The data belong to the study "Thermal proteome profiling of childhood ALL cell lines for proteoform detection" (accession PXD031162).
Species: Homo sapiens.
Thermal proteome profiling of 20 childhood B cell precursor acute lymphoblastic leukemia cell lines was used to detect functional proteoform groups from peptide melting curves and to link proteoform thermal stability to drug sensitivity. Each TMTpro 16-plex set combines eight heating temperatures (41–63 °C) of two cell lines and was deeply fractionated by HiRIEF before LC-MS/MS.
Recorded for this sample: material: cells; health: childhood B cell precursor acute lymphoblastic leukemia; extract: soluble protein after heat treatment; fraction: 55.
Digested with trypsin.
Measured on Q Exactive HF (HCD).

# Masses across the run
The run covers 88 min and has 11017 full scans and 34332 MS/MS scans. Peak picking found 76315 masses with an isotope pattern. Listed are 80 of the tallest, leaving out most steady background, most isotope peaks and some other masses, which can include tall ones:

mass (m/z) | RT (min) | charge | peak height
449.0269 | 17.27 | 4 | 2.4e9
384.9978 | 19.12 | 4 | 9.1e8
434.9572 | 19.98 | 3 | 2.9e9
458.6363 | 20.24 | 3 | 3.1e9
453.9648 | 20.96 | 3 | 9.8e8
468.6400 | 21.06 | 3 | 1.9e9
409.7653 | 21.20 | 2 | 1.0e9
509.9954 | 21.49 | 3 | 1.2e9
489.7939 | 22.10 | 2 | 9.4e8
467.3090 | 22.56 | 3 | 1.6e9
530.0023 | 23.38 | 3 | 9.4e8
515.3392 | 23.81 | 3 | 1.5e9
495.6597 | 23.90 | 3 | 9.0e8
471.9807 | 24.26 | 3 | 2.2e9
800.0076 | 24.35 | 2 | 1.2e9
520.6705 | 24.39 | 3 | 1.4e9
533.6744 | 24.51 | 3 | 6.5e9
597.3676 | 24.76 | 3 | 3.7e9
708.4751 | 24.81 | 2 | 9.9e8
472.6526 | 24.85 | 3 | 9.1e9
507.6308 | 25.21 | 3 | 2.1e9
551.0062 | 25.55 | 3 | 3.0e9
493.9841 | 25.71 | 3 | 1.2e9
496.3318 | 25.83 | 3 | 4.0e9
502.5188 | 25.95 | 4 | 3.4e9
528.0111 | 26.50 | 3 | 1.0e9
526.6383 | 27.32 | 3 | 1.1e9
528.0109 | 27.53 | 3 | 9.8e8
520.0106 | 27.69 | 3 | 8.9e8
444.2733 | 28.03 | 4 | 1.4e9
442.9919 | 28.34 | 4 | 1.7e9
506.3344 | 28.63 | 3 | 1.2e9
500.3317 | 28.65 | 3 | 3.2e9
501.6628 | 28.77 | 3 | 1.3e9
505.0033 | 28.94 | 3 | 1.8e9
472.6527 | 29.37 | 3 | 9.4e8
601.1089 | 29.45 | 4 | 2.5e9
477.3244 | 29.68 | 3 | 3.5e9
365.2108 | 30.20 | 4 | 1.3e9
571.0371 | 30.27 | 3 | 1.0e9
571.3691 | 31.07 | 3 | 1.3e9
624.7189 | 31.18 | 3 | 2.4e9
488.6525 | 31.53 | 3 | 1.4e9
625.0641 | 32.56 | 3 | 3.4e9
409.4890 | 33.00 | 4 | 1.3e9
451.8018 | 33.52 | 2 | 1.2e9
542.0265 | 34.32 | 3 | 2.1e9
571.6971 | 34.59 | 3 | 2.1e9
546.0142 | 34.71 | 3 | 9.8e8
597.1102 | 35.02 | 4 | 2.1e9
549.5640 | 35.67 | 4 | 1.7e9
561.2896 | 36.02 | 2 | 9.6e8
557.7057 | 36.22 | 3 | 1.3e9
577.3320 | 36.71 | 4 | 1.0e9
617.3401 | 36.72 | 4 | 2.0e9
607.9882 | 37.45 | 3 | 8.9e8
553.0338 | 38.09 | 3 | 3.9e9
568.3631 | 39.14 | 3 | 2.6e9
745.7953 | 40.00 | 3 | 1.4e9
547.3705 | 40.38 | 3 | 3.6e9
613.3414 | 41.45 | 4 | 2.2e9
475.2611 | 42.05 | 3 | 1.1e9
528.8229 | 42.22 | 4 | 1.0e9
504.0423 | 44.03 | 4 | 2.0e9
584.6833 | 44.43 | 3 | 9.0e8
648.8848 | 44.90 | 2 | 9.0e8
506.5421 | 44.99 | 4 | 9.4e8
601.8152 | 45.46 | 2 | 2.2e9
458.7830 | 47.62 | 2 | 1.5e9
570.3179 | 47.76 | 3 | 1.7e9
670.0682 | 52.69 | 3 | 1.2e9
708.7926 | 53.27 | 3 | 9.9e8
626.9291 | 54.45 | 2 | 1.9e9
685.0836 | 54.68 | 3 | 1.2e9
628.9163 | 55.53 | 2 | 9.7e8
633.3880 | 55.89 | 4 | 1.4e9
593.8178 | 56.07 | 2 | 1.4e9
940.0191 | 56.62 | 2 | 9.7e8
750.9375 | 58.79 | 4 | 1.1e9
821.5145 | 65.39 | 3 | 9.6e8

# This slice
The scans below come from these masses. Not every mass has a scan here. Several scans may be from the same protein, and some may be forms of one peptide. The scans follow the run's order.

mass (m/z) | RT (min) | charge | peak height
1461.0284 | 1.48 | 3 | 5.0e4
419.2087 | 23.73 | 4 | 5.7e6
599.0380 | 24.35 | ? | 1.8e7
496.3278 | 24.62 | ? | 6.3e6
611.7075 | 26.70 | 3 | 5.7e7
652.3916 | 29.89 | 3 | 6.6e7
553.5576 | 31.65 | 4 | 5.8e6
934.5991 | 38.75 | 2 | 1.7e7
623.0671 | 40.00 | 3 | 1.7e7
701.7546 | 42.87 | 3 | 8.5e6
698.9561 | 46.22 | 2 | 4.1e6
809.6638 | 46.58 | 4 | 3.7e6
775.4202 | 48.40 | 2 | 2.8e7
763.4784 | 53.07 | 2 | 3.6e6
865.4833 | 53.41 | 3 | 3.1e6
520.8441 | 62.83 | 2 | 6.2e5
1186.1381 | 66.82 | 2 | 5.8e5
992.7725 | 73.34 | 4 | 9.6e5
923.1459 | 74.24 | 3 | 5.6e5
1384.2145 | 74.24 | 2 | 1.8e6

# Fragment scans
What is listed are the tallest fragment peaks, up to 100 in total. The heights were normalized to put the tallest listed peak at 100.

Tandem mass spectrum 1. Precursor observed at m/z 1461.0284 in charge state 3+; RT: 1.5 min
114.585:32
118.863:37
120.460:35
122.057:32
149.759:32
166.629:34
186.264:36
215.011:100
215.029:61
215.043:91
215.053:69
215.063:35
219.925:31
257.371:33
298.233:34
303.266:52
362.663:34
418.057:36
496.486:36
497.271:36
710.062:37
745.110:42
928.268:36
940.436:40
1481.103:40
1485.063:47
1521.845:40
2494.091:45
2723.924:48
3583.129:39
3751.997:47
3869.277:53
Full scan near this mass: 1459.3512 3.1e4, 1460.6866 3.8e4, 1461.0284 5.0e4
Peak labels: nothing assigned
Peptide: no reliable match

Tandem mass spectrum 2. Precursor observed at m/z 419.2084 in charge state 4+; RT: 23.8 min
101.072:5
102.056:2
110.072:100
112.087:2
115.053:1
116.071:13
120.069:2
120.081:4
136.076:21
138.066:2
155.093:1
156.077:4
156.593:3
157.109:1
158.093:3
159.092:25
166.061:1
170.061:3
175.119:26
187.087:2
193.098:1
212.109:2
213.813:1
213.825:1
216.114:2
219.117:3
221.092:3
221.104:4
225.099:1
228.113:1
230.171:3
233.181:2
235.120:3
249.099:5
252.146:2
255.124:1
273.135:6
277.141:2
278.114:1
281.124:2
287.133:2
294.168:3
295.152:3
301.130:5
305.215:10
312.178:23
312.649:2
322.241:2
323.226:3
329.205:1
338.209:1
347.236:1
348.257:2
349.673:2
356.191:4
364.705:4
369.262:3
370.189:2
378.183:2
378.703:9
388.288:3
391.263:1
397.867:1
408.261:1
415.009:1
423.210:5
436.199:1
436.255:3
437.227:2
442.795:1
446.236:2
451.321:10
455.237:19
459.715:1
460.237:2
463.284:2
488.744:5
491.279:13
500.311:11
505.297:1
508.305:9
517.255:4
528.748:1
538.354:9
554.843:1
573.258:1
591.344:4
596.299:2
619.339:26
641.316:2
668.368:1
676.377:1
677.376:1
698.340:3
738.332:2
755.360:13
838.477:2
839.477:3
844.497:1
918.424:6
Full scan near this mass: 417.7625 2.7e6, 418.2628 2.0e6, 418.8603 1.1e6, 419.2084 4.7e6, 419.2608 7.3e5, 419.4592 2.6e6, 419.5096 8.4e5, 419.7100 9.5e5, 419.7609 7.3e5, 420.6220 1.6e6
Peak labels: y1 = 175.119, y2 = 312.178, y2²⁺ = 156.593, y3 = 455.237, y4 = 641.316, y5 = 698.340, y5²⁺ = 349.673, y6 = 755.360, y6²⁺ = 378.183, y7 = 918.424, y7²⁺ = 459.715, b2 = 491.279, b3 = 619.339, b4²⁺ = 378.703, b5²⁺ = 460.237, b6²⁺ = 488.744, b7²⁺ = 517.255, y1-H2O = 157.109, y1-NH3 = 158.093, y2-H2O = 294.168, y2-NH3 = 295.152, y3-H2O = 437.227, y3-H2O²⁺ = 219.117, y4-NH3²⁺ = 312.649, y6-NH3 = 738.332, b4-NH3²⁺ = 370.189, a2 = 463.284, a3 = 591.344, int YG-CO = 193.098, int YG = 221.092, int HY-CO = 273.135, int YGG = 278.114, int E(+14.02)H = 281.124, int HY = 301.130, Imm-Q = 101.072, Imm-H = 110.072, Imm-R-NH3 = 112.087, Imm-Y = 136.076, Imm-W = 159.092, tag ion = 305.215
Peptide: (+304.21)-DAQHYGGWE(+14.02)HR - high

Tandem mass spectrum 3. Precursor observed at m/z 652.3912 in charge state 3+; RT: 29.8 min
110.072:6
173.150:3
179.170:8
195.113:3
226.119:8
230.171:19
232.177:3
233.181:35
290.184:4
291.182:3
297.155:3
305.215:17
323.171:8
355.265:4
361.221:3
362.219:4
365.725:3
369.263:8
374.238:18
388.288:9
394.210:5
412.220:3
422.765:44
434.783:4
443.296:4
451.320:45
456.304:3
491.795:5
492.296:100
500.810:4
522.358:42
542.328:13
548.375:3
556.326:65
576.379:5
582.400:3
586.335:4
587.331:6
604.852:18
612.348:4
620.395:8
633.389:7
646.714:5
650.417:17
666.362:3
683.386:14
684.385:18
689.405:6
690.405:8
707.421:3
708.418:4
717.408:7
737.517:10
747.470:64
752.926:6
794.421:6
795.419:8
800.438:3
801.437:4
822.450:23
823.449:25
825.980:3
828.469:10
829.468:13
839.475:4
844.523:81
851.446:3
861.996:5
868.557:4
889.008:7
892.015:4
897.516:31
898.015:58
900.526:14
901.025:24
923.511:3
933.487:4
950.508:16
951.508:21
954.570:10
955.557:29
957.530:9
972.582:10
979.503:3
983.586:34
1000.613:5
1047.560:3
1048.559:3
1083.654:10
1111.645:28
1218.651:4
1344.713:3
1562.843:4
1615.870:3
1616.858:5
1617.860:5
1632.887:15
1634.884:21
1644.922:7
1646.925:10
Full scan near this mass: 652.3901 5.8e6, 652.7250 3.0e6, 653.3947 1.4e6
Peak labels: y1 = 451.320, y2 = 522.358, y3 = 650.417, y4 = 747.470, y4²⁺ = 374.238, y5 = 844.523, y5²⁺ = 422.765, y6 = 972.582, y8 = 1218.651, b1 = 737.517, b1²⁺ = 369.263, b2 = 868.557, b2²⁺ = 434.783, b3 = 983.586, b3²⁺ = 492.296, b4 = 1111.645, b4²⁺ = 556.326, b5²⁺ = 604.852, b7²⁺ = 717.408, b8²⁺ = 752.926, y3-NH3 = 633.389, y4-NH3²⁺ = 365.725, y6-NH3 = 955.557, a4 = 1083.654, prec-NH3³⁺ = 646.714, int PP = 195.113, int QP = 226.119, int PQA = 297.155, int QPP = 323.171, int PPQA = 394.210, tag ion = 305.215
Peptide: (+304.21)-K(+304.21)MDQPPQAK(+304.21) - very high

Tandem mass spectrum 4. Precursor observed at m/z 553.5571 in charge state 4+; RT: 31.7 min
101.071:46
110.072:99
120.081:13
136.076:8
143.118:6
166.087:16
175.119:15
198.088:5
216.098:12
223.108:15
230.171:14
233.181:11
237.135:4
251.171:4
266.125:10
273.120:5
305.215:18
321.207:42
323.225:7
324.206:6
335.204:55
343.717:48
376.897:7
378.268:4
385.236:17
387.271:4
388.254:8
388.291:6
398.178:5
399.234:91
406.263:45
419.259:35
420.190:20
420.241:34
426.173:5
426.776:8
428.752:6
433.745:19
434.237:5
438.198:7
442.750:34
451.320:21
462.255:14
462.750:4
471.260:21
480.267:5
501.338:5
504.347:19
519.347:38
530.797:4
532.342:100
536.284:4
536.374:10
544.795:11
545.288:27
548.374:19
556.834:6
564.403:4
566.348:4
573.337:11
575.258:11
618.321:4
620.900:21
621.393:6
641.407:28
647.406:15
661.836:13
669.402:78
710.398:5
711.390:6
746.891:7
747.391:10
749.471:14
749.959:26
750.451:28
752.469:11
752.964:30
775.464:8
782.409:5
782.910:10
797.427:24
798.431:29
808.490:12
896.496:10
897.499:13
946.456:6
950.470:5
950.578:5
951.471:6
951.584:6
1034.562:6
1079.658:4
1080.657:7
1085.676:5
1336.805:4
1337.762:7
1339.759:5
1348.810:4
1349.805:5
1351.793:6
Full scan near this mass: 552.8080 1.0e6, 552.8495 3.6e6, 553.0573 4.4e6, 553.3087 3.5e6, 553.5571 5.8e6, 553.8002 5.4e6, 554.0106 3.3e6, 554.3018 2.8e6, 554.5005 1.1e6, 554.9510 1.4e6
Peak labels: y1 = 175.119, y3 = 387.271, y5 = 573.337, y6 = 710.398, y7 = 797.427, y8 = 896.496, b1 = 406.263, b2 = 519.347, b3 = 647.406, b5 = 775.464, b2-H2O = 501.338, a1 = 378.268, Imm-Q = 101.071, Imm-H = 110.072, tag ion = 305.215, y7 M+1 = 798.431, y8 M+1 = 897.499
Peptide: (+304.21)-TLQAGLSSN(+0.98)HVSHGEVLR at M+1 - low or (+304.21)-TLQAGLSSNHVSHGEVLR at M+2 - low
A deamidated peptide is hard to tell from a heavier isotope of the unmodified one.

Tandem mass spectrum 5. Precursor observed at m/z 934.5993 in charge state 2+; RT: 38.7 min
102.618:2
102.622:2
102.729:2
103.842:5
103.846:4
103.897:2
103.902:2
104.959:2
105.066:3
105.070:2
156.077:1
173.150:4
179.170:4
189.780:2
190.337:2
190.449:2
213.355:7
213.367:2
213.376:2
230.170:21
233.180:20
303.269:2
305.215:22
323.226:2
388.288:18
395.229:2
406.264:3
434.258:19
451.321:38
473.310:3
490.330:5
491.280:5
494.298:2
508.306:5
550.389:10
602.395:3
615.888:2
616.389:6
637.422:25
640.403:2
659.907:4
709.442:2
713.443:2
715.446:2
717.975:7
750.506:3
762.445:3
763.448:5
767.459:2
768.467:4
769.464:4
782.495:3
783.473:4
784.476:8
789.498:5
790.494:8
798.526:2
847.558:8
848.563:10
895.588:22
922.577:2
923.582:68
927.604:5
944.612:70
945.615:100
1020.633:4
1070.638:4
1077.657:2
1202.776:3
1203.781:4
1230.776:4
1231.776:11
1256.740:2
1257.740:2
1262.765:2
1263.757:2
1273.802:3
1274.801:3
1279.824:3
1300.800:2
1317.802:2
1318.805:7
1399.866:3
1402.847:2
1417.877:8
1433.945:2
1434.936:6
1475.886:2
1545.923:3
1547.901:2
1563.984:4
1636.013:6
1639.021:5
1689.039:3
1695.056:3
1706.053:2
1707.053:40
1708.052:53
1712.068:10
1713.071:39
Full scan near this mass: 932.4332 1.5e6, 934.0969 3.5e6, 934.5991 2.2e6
Peak labels: y1 = 451.321, y2 = 550.389, y3 = 637.422, y4 = 750.506, y5 = 847.558, y6 = 944.612, y8 = 1433.945, b1 = 434.258, b2 = 491.280, b3 = 923.582, b4 = 1020.633, b6 = 1230.776, b6²⁺ = 615.888, b7 = 1317.802, a1 = 406.264, a3 = 895.588, a6 = 1202.776, int PPIS = 395.229, int PPISV = 494.298, tag ion = 305.215, b6²⁺ M+1 = 616.389, y5 M+1 = 848.563, y6 M+1 = 945.615, a6 M+1 = 1203.781, b6 M+1 = 1231.776, b7 M+1 = 1318.805
Peptide: (+304.21)-EGK(+304.21)PPISVK(+304.21) at M+1 - very high

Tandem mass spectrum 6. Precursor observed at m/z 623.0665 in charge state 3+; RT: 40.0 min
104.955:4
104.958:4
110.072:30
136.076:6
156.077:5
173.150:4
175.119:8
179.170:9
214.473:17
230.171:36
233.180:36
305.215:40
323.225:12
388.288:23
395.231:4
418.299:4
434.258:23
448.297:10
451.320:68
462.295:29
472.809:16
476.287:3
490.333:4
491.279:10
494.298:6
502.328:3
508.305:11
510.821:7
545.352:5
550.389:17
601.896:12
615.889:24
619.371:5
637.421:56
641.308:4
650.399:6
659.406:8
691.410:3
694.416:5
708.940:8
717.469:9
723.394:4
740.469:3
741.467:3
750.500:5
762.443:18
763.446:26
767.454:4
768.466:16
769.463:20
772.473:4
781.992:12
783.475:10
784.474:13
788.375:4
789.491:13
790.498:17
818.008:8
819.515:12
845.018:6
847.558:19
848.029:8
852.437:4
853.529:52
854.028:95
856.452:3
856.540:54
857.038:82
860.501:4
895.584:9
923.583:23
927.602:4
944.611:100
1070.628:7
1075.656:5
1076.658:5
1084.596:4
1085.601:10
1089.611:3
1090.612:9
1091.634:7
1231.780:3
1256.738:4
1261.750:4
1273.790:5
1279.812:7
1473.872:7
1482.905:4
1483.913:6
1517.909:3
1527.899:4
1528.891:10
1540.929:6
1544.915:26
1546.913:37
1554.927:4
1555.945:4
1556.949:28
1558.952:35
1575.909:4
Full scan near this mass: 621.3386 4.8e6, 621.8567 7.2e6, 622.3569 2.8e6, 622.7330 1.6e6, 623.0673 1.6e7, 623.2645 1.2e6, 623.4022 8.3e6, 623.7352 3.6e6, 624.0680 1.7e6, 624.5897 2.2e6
Peak labels: y1 = 451.320, y2 = 550.389, y3 = 637.421, y4 = 750.500, y5 = 847.558, y6 = 944.611, y6²⁺ = 472.809, y8²⁺ = 717.469, b1 = 434.258, b2 = 491.279, b3 = 923.583, b3²⁺ = 462.295, b4²⁺ = 510.821, b6²⁺ = 615.889, b7²⁺ = 659.406, b8²⁺ = 708.940, b7-H2O²⁺ = 650.399, a3 = 895.584, int PPIS = 395.231, int PPISV = 494.298, tag ion = 305.215
Peptide: (+304.21)-EGK(+304.21)PPISVK(+304.21) - very high

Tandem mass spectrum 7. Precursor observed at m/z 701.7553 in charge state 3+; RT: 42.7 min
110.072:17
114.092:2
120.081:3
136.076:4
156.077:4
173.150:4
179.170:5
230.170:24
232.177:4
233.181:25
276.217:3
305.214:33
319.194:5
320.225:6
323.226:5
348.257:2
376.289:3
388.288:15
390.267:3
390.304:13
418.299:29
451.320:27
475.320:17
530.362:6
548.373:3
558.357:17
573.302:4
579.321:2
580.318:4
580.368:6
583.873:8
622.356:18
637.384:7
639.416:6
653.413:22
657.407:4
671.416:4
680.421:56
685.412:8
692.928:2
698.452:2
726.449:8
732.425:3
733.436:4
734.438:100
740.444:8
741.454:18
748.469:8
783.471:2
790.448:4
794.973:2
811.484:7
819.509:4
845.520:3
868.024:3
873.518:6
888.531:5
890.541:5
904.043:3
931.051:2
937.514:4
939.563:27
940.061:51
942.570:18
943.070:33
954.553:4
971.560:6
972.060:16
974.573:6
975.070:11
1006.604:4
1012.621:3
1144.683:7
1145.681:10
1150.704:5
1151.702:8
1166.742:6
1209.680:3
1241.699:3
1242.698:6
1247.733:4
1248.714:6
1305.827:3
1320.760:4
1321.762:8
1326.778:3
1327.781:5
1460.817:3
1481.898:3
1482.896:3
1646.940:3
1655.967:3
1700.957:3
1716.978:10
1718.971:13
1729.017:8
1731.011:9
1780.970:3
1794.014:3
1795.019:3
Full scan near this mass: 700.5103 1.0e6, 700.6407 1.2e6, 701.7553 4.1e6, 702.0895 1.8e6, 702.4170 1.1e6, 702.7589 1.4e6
Peak labels: y1 = 451.320, y2 = 580.368, y3 = 637.384, y3²⁺ = 319.194, y4 = 734.438, y5 = 1166.742, y5²⁺ = 583.873, y6²⁺ = 657.407, y7²⁺ = 692.928, y8 = 1481.898, y8²⁺ = 741.454, b1 = 418.299, b2 = 475.320, b3 = 622.356, b5 = 790.448, b6 = 937.514, b7²⁺ = 685.412, b3-CH4SO = 558.357, b5-CH4SO = 726.449, b6-CH4SO = 873.518, b7-CH4SO = 1305.827, a1 = 390.304, prec-CH4SO³⁺ = 680.421, int PAFK(+304.21) = 748.469, int PAFK(+304.21)P = 845.520, Imm-F = 120.081, tag ion = 305.214, y8 M+1 = 1482.896
Peptide: (+304.21)-LGM(+15.99)PAFK(+304.21)PGEK(+304.21) - very high

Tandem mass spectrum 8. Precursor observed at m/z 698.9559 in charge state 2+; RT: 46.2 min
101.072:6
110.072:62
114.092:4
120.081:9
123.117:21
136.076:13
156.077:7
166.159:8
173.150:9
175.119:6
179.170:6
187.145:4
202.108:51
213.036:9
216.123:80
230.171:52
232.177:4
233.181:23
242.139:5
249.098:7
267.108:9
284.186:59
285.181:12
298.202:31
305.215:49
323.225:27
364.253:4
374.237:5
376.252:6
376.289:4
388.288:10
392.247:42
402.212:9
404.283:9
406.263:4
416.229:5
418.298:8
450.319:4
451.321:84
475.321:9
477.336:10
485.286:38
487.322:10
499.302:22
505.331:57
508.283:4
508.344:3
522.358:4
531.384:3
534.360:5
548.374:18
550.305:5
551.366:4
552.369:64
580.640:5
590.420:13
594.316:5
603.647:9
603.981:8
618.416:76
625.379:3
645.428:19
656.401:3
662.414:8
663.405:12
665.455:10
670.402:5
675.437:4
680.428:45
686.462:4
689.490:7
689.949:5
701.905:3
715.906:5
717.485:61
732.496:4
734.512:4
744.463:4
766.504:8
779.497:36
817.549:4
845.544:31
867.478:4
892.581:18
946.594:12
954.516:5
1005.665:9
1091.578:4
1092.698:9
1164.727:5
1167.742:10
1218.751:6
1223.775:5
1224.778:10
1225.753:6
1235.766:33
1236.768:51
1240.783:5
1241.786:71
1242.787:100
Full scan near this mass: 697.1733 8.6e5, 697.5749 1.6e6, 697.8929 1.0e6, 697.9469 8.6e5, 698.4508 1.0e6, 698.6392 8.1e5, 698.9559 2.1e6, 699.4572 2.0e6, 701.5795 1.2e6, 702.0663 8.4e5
Peak labels: y1 = 451.321, y2 = 552.369, y3 = 680.428, y4 = 779.497, y5 = 892.581, y6 = 1005.665, b1 = 392.247, b2 = 505.331, b3 = 618.416, b4 = 717.485, b5 = 845.544, b6 = 946.594, y2-H2O = 534.360, y3-H2O = 662.414, y3-NH3 = 663.405, b2-H2O = 487.322, a1 = 364.253, a2 = 477.336, a3 = 590.420, a4 = 689.490, a5 = 817.549, prec-H2O²⁺ = 689.949, Imm-Q = 101.072, tag ion = 305.215
Peptide: (+304.21)-SLLVQTK(+304.21) - very high

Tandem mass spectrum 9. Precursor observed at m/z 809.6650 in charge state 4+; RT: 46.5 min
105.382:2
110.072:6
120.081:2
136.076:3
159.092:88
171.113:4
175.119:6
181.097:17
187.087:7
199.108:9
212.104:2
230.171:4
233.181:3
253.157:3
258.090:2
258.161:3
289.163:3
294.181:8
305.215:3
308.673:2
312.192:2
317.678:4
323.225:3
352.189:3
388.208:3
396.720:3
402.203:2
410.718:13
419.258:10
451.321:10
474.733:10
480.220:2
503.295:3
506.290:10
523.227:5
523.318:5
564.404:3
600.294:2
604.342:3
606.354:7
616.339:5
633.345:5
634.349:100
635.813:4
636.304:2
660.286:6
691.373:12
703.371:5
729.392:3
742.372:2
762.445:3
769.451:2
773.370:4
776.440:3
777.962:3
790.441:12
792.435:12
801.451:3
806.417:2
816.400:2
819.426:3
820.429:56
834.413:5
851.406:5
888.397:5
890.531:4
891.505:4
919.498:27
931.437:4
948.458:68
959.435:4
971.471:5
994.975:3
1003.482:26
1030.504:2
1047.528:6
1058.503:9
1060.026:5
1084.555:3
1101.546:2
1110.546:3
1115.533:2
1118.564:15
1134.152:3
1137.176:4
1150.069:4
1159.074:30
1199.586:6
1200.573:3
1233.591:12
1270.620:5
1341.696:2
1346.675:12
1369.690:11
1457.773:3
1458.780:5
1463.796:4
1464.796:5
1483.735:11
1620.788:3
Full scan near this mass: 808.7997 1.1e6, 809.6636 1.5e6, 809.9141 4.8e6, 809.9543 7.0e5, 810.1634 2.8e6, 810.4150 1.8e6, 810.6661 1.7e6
Peak labels: y1 = 175.119, y2 = 289.163, y4 = 503.295, y5 = 604.342, y6 = 691.373, y7 = 851.406, y8 = 948.458, y8²⁺ = 474.733, y9 = 1047.528, y10 = 1118.564, y11 = 1233.591, y12 = 1346.675, y13 = 1483.735, y13²⁺ = 742.372, y14 = 1620.788, y18²⁺ = 1003.482, y19²⁺ = 1060.026, y20²⁺ = 1110.546, y21²⁺ = 1159.074, b1 = 419.258, b2 = 506.290, b3 = 634.349, b4 = 820.429, b5 = 919.498, y8-NH3 = 931.437, y9-NH3 = 1030.504, y10-NH3 = 1101.546, y18-NH3²⁺ = 994.975, y21-H2O²⁺ = 1150.069, b3-H2O = 616.339, a3 = 606.354, a4 = 792.435, a5 = 891.505, int AV = 171.113, int PT-H2O = 181.097, int PT = 199.108, int PN = 212.104, int PC(+57.02) = 258.090, int PTL-H2O = 294.181, int PTL = 312.192, int HHL = 388.208, int PNSSH = 523.227, int PNSSHH = 660.286, Imm-H = 110.072, Imm-W = 159.092, tag ion = 305.215
Peptide: (+304.21)-NSQWVPTLPNSSHHLDAVPC(+57.02)STTINR - very high

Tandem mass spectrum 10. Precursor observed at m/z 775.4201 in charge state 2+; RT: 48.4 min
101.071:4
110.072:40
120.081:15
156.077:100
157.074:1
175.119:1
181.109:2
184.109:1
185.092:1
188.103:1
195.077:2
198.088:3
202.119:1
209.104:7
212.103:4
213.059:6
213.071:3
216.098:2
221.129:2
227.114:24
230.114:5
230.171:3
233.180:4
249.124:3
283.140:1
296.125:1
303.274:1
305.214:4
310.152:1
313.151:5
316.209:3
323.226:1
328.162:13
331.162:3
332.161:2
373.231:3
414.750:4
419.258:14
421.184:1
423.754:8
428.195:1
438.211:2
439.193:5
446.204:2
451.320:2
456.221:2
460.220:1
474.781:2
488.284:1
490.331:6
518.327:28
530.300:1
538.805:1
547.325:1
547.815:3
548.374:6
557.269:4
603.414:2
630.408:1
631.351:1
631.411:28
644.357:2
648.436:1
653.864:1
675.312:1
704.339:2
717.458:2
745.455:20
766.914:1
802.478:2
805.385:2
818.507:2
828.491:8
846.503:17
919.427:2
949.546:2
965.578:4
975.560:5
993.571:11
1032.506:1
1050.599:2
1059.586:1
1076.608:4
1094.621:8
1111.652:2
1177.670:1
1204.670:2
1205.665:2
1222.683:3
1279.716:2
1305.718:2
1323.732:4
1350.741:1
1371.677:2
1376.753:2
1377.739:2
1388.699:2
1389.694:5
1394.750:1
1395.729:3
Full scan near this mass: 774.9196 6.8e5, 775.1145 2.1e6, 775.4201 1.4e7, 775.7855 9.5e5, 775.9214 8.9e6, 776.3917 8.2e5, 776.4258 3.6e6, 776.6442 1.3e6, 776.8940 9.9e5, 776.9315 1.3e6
Peak labels: y1 = 156.077, y2 = 227.114, y3 = 328.162, y4 = 456.221, y5 = 557.269, y6 = 704.339, y7 = 805.385, y8 = 919.427, y8²⁺ = 460.220, y9 = 1032.506, b1 = 419.258, b2 = 518.327, b3 = 631.411, b4 = 745.455, b5 = 846.503, b6 = 993.571, b7 = 1094.621, b8 = 1222.683, b9 = 1323.732, b10 = 1394.750, y2-H2O = 209.104, y3-H2O = 310.152, y4-H2O = 438.211, y4-NH3 = 439.193, b5-H2O = 828.491, b6-H2O = 975.560, b7-H2O = 1076.608, b8-H2O = 1204.670, b9-H2O = 1305.718, b10-H2O = 1376.753, b10-NH3 = 1377.739, a2 = 490.331, a3 = 603.414, a4 = 717.458, a5 = 818.507, a6 = 965.578, prec-NH3²⁺ = 766.914, int NT-CO = 188.103, int NT-H2O = 198.088, int TQ-CO = 202.119, int TQ-H2O = 212.103, int NT = 216.098, int TF-CO = 221.129, int TQ = 230.114, int TF = 249.124, int TQT-H2O = 313.151, int TQT = 331.162, Imm-Q = 101.071, Imm-H = 110.072, Imm-F = 120.081, tag ion = 305.214, b8-H2O M+1 = 1205.665
Peptide: (+304.21)-NVINTFTQTAH - very high

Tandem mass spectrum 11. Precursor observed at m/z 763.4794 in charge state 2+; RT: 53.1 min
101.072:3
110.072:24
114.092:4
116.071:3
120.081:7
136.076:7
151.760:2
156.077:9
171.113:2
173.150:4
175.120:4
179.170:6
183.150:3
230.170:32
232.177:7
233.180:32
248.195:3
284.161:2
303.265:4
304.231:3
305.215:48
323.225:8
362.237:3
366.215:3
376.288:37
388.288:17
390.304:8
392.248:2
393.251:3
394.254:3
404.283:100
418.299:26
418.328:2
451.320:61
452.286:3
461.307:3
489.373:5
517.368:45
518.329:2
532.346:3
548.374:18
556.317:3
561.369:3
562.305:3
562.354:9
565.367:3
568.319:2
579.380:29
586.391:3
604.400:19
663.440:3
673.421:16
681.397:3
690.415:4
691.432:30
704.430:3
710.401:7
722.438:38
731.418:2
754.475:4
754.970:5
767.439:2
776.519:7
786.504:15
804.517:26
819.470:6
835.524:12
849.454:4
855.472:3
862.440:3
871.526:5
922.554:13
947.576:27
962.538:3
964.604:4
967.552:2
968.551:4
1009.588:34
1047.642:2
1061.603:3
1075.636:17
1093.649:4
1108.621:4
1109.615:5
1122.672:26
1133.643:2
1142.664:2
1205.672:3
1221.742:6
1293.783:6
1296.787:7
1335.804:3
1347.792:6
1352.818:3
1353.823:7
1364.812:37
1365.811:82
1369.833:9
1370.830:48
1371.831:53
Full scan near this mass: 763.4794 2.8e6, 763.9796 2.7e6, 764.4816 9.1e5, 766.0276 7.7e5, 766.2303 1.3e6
Peak labels: y1 = 451.320, y2 = 579.380, y3 = 722.438, y4 = 835.524, y5 = 922.554, y6 = 1009.588, y7 = 1122.672, b1 = 404.283, b2 = 517.368, b3 = 604.400, b4 = 691.432, b5 = 804.517, b6 = 947.576, b7 = 1075.636, y2-H2O = 561.369, y2-NH3 = 562.354, y3-H2O = 704.430, b3-H2O = 586.391, b4-H2O = 673.421, b5-H2O = 786.504, a1 = 376.288, a2 = 489.373, a4 = 663.440, a5 = 776.519, a7 = 1047.642, prec-H2O²⁺ = 754.475, prec-NH3²⁺ = 754.970, Imm-Q = 101.072, tag ion = 305.215
Peptide: (+304.21)-VISSIE(+14.02)QK(+304.21) - high

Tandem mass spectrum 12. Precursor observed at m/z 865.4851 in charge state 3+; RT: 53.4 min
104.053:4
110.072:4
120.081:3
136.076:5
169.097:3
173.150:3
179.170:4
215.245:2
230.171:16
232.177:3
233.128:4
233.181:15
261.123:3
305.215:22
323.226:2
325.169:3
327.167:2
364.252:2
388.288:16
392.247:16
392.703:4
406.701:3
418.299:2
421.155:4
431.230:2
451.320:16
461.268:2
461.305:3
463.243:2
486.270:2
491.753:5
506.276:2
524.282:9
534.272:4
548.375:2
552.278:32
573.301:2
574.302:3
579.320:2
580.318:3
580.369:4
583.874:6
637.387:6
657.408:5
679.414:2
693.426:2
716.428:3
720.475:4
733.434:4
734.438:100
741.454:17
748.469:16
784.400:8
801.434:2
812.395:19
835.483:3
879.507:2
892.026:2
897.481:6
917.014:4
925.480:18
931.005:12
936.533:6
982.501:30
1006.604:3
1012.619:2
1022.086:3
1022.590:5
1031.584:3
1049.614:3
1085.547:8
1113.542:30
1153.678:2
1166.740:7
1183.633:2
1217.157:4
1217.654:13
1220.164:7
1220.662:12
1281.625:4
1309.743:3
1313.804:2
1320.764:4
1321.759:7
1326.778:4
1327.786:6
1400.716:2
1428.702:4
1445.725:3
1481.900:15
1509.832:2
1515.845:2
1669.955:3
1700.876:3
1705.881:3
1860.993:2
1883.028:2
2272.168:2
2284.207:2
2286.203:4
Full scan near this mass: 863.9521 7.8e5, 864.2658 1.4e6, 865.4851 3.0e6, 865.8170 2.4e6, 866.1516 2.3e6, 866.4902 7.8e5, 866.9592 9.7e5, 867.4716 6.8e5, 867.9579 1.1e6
Compared with scan 7, this peptide measures about 491.19 Da heavier. Recurring here: that scan's y2, y3, y4, y5, y5²⁺, y6²⁺, y8 and y8²⁺. Moved by the same mass, divided by the ion's charge: that scan's b3 to 1113.542 (b7 here), b5 to 1281.625 (b9 here), b6 to 1428.702 (b10 here), b7²⁺ to 931.005 (b11²⁺ here).
Peak labels: y1 = 451.320, y2 = 580.369, y3 = 637.387, y4 = 734.438, y5 = 1166.740, y5²⁺ = 583.874, y6 = 1313.804, y6²⁺ = 657.408, y8 = 1481.900, y8²⁺ = 741.454, y10 = 1669.955, y10²⁺ = 835.483, y11²⁺ = 892.026, y13²⁺ = 1022.086, b1 = 392.247, b2 = 552.278, b4 = 812.395, b5 = 925.480, b6 = 982.501, b7 = 1113.542, b9 = 1281.625, b10 = 1428.702, b11 = 1860.993, b11²⁺ = 931.005, y4-H2O = 716.428, b2-H2O = 534.272, a1 = 364.252, a2 = 524.282, a4 = 784.400, a5 = 897.481, a7 = 1085.547, int PA = 169.097, int PY-CO = 233.128, int PY = 261.123, int C(+57.02)PY = 421.155, int PYLG = 431.230, int PAFK(+304.21) = 748.469, Imm-M = 104.053, Imm-F = 120.081, Imm-Y = 136.076, tag ion = 305.215, y13²⁺ M+1 = 1022.590
Peptide: (+304.21)-SC(+57.02)PYLGMPAFK(+304.21)PGEK(+304.21) - very high

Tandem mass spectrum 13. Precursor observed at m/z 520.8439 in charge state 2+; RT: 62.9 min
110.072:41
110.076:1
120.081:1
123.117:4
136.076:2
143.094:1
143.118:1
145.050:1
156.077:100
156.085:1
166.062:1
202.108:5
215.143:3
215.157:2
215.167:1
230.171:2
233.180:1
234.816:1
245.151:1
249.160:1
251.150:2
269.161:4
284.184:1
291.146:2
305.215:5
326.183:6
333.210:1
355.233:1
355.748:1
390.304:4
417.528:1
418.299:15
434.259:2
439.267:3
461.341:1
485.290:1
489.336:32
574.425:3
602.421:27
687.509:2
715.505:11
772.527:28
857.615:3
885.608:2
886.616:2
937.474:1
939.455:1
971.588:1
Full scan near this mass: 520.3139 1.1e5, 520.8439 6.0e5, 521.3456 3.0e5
Peak labels: y1 = 156.077, y2 = 269.161, y3 = 326.183, y4 = 439.267, b1 = 418.299, b2 = 489.336, b3 = 602.421, b4 = 715.505, b5 = 772.527, b6 = 885.608, y2-H2O = 251.150, a1 = 390.304, a2 = 461.341, a3 = 574.425, a4 = 687.509, a6 = 857.615, int AILG = 355.233, Imm-H = 110.072, tag ion = 305.215, b6 M+1 = 886.616
Peptide: (+304.21)-LAILGIH - very high

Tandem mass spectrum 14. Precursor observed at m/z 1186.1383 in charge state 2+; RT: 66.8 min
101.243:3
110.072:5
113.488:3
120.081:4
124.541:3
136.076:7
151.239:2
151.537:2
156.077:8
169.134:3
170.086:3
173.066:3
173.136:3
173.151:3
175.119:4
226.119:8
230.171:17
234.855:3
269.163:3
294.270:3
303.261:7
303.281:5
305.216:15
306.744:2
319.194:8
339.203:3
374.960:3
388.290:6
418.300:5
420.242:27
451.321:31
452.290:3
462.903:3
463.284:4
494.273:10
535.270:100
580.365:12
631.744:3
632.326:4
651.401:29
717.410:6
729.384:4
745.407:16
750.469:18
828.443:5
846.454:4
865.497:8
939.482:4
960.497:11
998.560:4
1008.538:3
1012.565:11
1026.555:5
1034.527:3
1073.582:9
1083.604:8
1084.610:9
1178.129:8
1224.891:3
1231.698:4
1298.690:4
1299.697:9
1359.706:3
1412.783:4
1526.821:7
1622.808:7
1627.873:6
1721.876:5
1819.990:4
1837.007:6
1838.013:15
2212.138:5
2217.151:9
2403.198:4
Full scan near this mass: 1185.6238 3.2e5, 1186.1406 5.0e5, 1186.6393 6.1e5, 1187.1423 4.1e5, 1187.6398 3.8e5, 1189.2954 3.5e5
Peak labels: y1 = 451.321, y2 = 580.365, y3 = 651.401, y4 = 750.469, y5 = 865.497, y6 = 1012.565, y7 = 1083.604, y9 = 1298.690, y14 = 1837.007, b1 = 420.242, b2 = 535.270, b3 = 632.326, b4 = 745.407, b5 = 846.454, b6 = 960.497, b7 = 1073.582, b10 = 1359.706, y14-NH3 = 1819.990, b5-H2O = 828.443, a4 = 717.410, Imm-F = 120.081, tag ion = 305.216, y7 M+1 = 1084.610
Peptide: (+304.21)-DDPLTNLNTAFDVAEK(+304.21) - very high

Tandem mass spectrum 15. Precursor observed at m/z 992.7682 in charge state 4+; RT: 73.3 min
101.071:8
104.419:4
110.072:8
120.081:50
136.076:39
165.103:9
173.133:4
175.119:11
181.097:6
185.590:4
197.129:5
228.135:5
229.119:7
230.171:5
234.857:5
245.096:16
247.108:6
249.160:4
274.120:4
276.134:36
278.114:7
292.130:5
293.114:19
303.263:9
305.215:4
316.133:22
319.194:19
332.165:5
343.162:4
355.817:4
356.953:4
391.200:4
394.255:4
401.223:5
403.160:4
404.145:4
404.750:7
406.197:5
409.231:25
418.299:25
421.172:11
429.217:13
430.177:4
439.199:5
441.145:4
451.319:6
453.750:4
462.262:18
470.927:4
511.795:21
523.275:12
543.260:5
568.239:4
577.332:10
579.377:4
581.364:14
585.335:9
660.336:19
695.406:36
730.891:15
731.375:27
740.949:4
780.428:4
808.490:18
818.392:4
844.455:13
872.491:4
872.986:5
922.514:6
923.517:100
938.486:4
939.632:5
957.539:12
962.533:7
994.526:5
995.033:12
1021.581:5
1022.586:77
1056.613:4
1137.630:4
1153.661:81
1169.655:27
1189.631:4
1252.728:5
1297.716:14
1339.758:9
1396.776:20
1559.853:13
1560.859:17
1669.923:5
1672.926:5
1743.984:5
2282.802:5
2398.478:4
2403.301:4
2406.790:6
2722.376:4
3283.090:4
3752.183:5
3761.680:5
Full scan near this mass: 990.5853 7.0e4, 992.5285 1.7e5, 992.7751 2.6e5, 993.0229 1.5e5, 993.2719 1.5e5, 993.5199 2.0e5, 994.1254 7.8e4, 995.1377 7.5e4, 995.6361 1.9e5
Peak labels: y1 = 175.119, y3 = 409.231, y4 = 523.275, y5 = 660.336, y6 = 731.375, y7 = 844.455, y8 = 957.539, y9 = 1056.613, y10 = 1153.661, y10²⁺ = 577.332, y11 = 1252.728, y12 = 1339.758, y13 = 1396.776, y14 = 1559.853, y14²⁺ = 780.428, y15 = 1672.926, y16 = 1743.984, y16²⁺ = 872.491, y18²⁺ = 994.526, y21²⁺ = 1189.631, b1 = 418.299, b2 = 581.364, b3 = 695.406, b4 = 808.490, b5 = 923.517, b6 = 1022.586, b7 = 1169.655, b8 = 1297.716, y18-CH4SO²⁺ = 962.533, int VP = 197.129, int NL = 228.135, int LD = 229.119, int PM(+15.99) = 245.096, int FQ = 276.134, int YN = 278.114, int QY = 292.130, int YE = 293.114, int PM(+15.99)A = 316.133, int M(+15.99)AL = 332.165, int NLD = 343.162, int YNL = 391.200, int QYE-H2O = 403.160, int YEL = 406.197, int QYE = 421.172, int PM(+15.99)AL = 429.217, int NPM(+15.99)A = 430.177, int FQY = 439.199, int FQYE = 568.239, Imm-Q = 101.071, Imm-H = 110.072, Imm-F = 120.081, Imm-Y = 136.076, tag ion = 305.215, y16²⁺ M+1 = 872.986, y18²⁺ M+1 = 995.033, y14 M+1 = 1560.859
Peptide: (+304.21)-LYNLDVFQYELYNPM(+15.99)ALYGSVPVLLAHNPHR at M+1 - moderate or (+304.21)-LYNLDVFQYELYN(+0.98)PM(+15.99)ALYGSVPVLLAHNPHR - very low
A deamidated peptide is hard to tell from a heavier isotope of the unmodified one.

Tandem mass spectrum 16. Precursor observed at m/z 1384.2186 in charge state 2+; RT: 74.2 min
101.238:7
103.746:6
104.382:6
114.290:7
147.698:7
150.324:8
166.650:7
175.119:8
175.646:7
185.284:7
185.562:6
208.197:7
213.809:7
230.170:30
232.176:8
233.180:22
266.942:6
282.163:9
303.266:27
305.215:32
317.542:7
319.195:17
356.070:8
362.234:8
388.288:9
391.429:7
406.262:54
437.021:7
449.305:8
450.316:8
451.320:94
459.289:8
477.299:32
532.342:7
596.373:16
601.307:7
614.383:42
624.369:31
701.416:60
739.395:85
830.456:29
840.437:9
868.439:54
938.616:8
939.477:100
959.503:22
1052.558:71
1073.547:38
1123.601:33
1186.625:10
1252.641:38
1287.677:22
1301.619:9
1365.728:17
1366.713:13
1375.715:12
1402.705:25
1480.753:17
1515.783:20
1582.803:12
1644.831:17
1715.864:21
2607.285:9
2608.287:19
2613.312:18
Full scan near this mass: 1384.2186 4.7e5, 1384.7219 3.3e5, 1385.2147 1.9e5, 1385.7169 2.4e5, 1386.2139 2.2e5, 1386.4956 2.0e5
Peak labels: y1 = 451.320, y2 = 614.383, y3 = 701.416, y4 = 830.456, y5 = 959.503, y6 = 1073.547, y7 = 1186.625, y8 = 1287.677, y9 = 1402.705, y10 = 1515.783, y11 = 1644.831, y12 = 1715.864, b1 = 406.262, b2 = 477.299, b3 = 624.369, b4 = 739.395, b5 = 868.439, b6 = 939.477, b7 = 1052.558, b8 = 1123.601, b9 = 1252.641, b10 = 1365.728, b11 = 1480.753, b2-H2O = 459.289, a2 = 449.305, a3 = 596.373, tag ion = 305.215
Peptide: (+304.21)-TAFDEAIAELDTLNEESYK(+304.21) - very high

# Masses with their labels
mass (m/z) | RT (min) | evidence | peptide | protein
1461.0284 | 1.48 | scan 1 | unknown | -
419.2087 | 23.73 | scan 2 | (+304.21)-DAQHYGGWE(+14.02)HR | GANAB
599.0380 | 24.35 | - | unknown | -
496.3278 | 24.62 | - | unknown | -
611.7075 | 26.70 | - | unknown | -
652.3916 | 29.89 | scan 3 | (+304.21)-K(+304.21)MDQPPQAK(+304.21) | HSPA4
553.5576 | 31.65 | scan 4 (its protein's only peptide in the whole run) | (+304.21)-TLQAGLSSN(+0.98)HVSHGEVLR at M+1 (uncertain) | ELP1 (rests on one peptide)
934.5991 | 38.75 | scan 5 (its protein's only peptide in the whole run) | (+304.21)-EGK(+304.21)PPISVK(+304.21) at M+1 | AP1M1 (rests on one peptide)
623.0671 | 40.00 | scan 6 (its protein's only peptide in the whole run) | (+304.21)-EGK(+304.21)PPISVK(+304.21) | AP1M1 (rests on one peptide)
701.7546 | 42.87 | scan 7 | (+304.21)-LGM(+15.99)PAFK(+304.21)PGEK(+304.21) | CIAPIN1
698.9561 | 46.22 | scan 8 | (+304.21)-SLLVQTK(+304.21) | RPL3
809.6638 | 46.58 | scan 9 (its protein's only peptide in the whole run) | (+304.21)-NSQWVPTLPNSSHHLDAVPC(+57.02)STTINR | SMARCB1 (rests on one peptide)
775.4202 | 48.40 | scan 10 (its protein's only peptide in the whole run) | (+304.21)-NVINTFTQTAH | FDXR (rests on one peptide)
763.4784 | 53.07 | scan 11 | (+304.21)-VISSIE(+14.02)QK(+304.21) | YWHAB (or a close relative)
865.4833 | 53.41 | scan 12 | (+304.21)-SC(+57.02)PYLGMPAFK(+304.21)PGEK(+304.21) | CIAPIN1
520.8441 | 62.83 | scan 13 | (+304.21)-LAILGIH | ACTN1
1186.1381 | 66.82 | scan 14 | (+304.21)-DDPLTNLNTAFDVAEK(+304.21) | ACTN1
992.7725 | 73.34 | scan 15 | (+304.21)-LYNLDVFQYELYNPM(+15.99)ALYGSVPVLLAHNPHR at M+1 (uncertain) | GANAB
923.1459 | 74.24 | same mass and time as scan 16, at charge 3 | (+304.21)-TAFDEAIAELDTLNEESYK(+304.21) | YWHAB
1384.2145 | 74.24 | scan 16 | (+304.21)-TAFDEAIAELDTLNEESYK(+304.21) | YWHAB

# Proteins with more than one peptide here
- Scans 2 and 15: 2 peptides of Neutral alpha-glucosidase AB (GANAB, Q14697). These scans cover residues 279-309 and 559-569 of its 944 residues.
- Scans 7 and 12: 2 peptides of Anamorsin (CIAPIN1, Q6FI81). These scans cover residues 287-301 of its 312 residues.
- Scans 11 and 16: 2 peptides of 14-3-3 protein beta/alpha (YWHAB, P31946). These scans cover residues 63-70 and 196-214 of its 246 residues. 1 of the peptides could also come from a close relative.
- Scans 13 and 14: 2 peptides of Alpha-actinin-1 (ACTN1, P12814). These scans cover residues 199-214 and 566-572 of its 892 residues.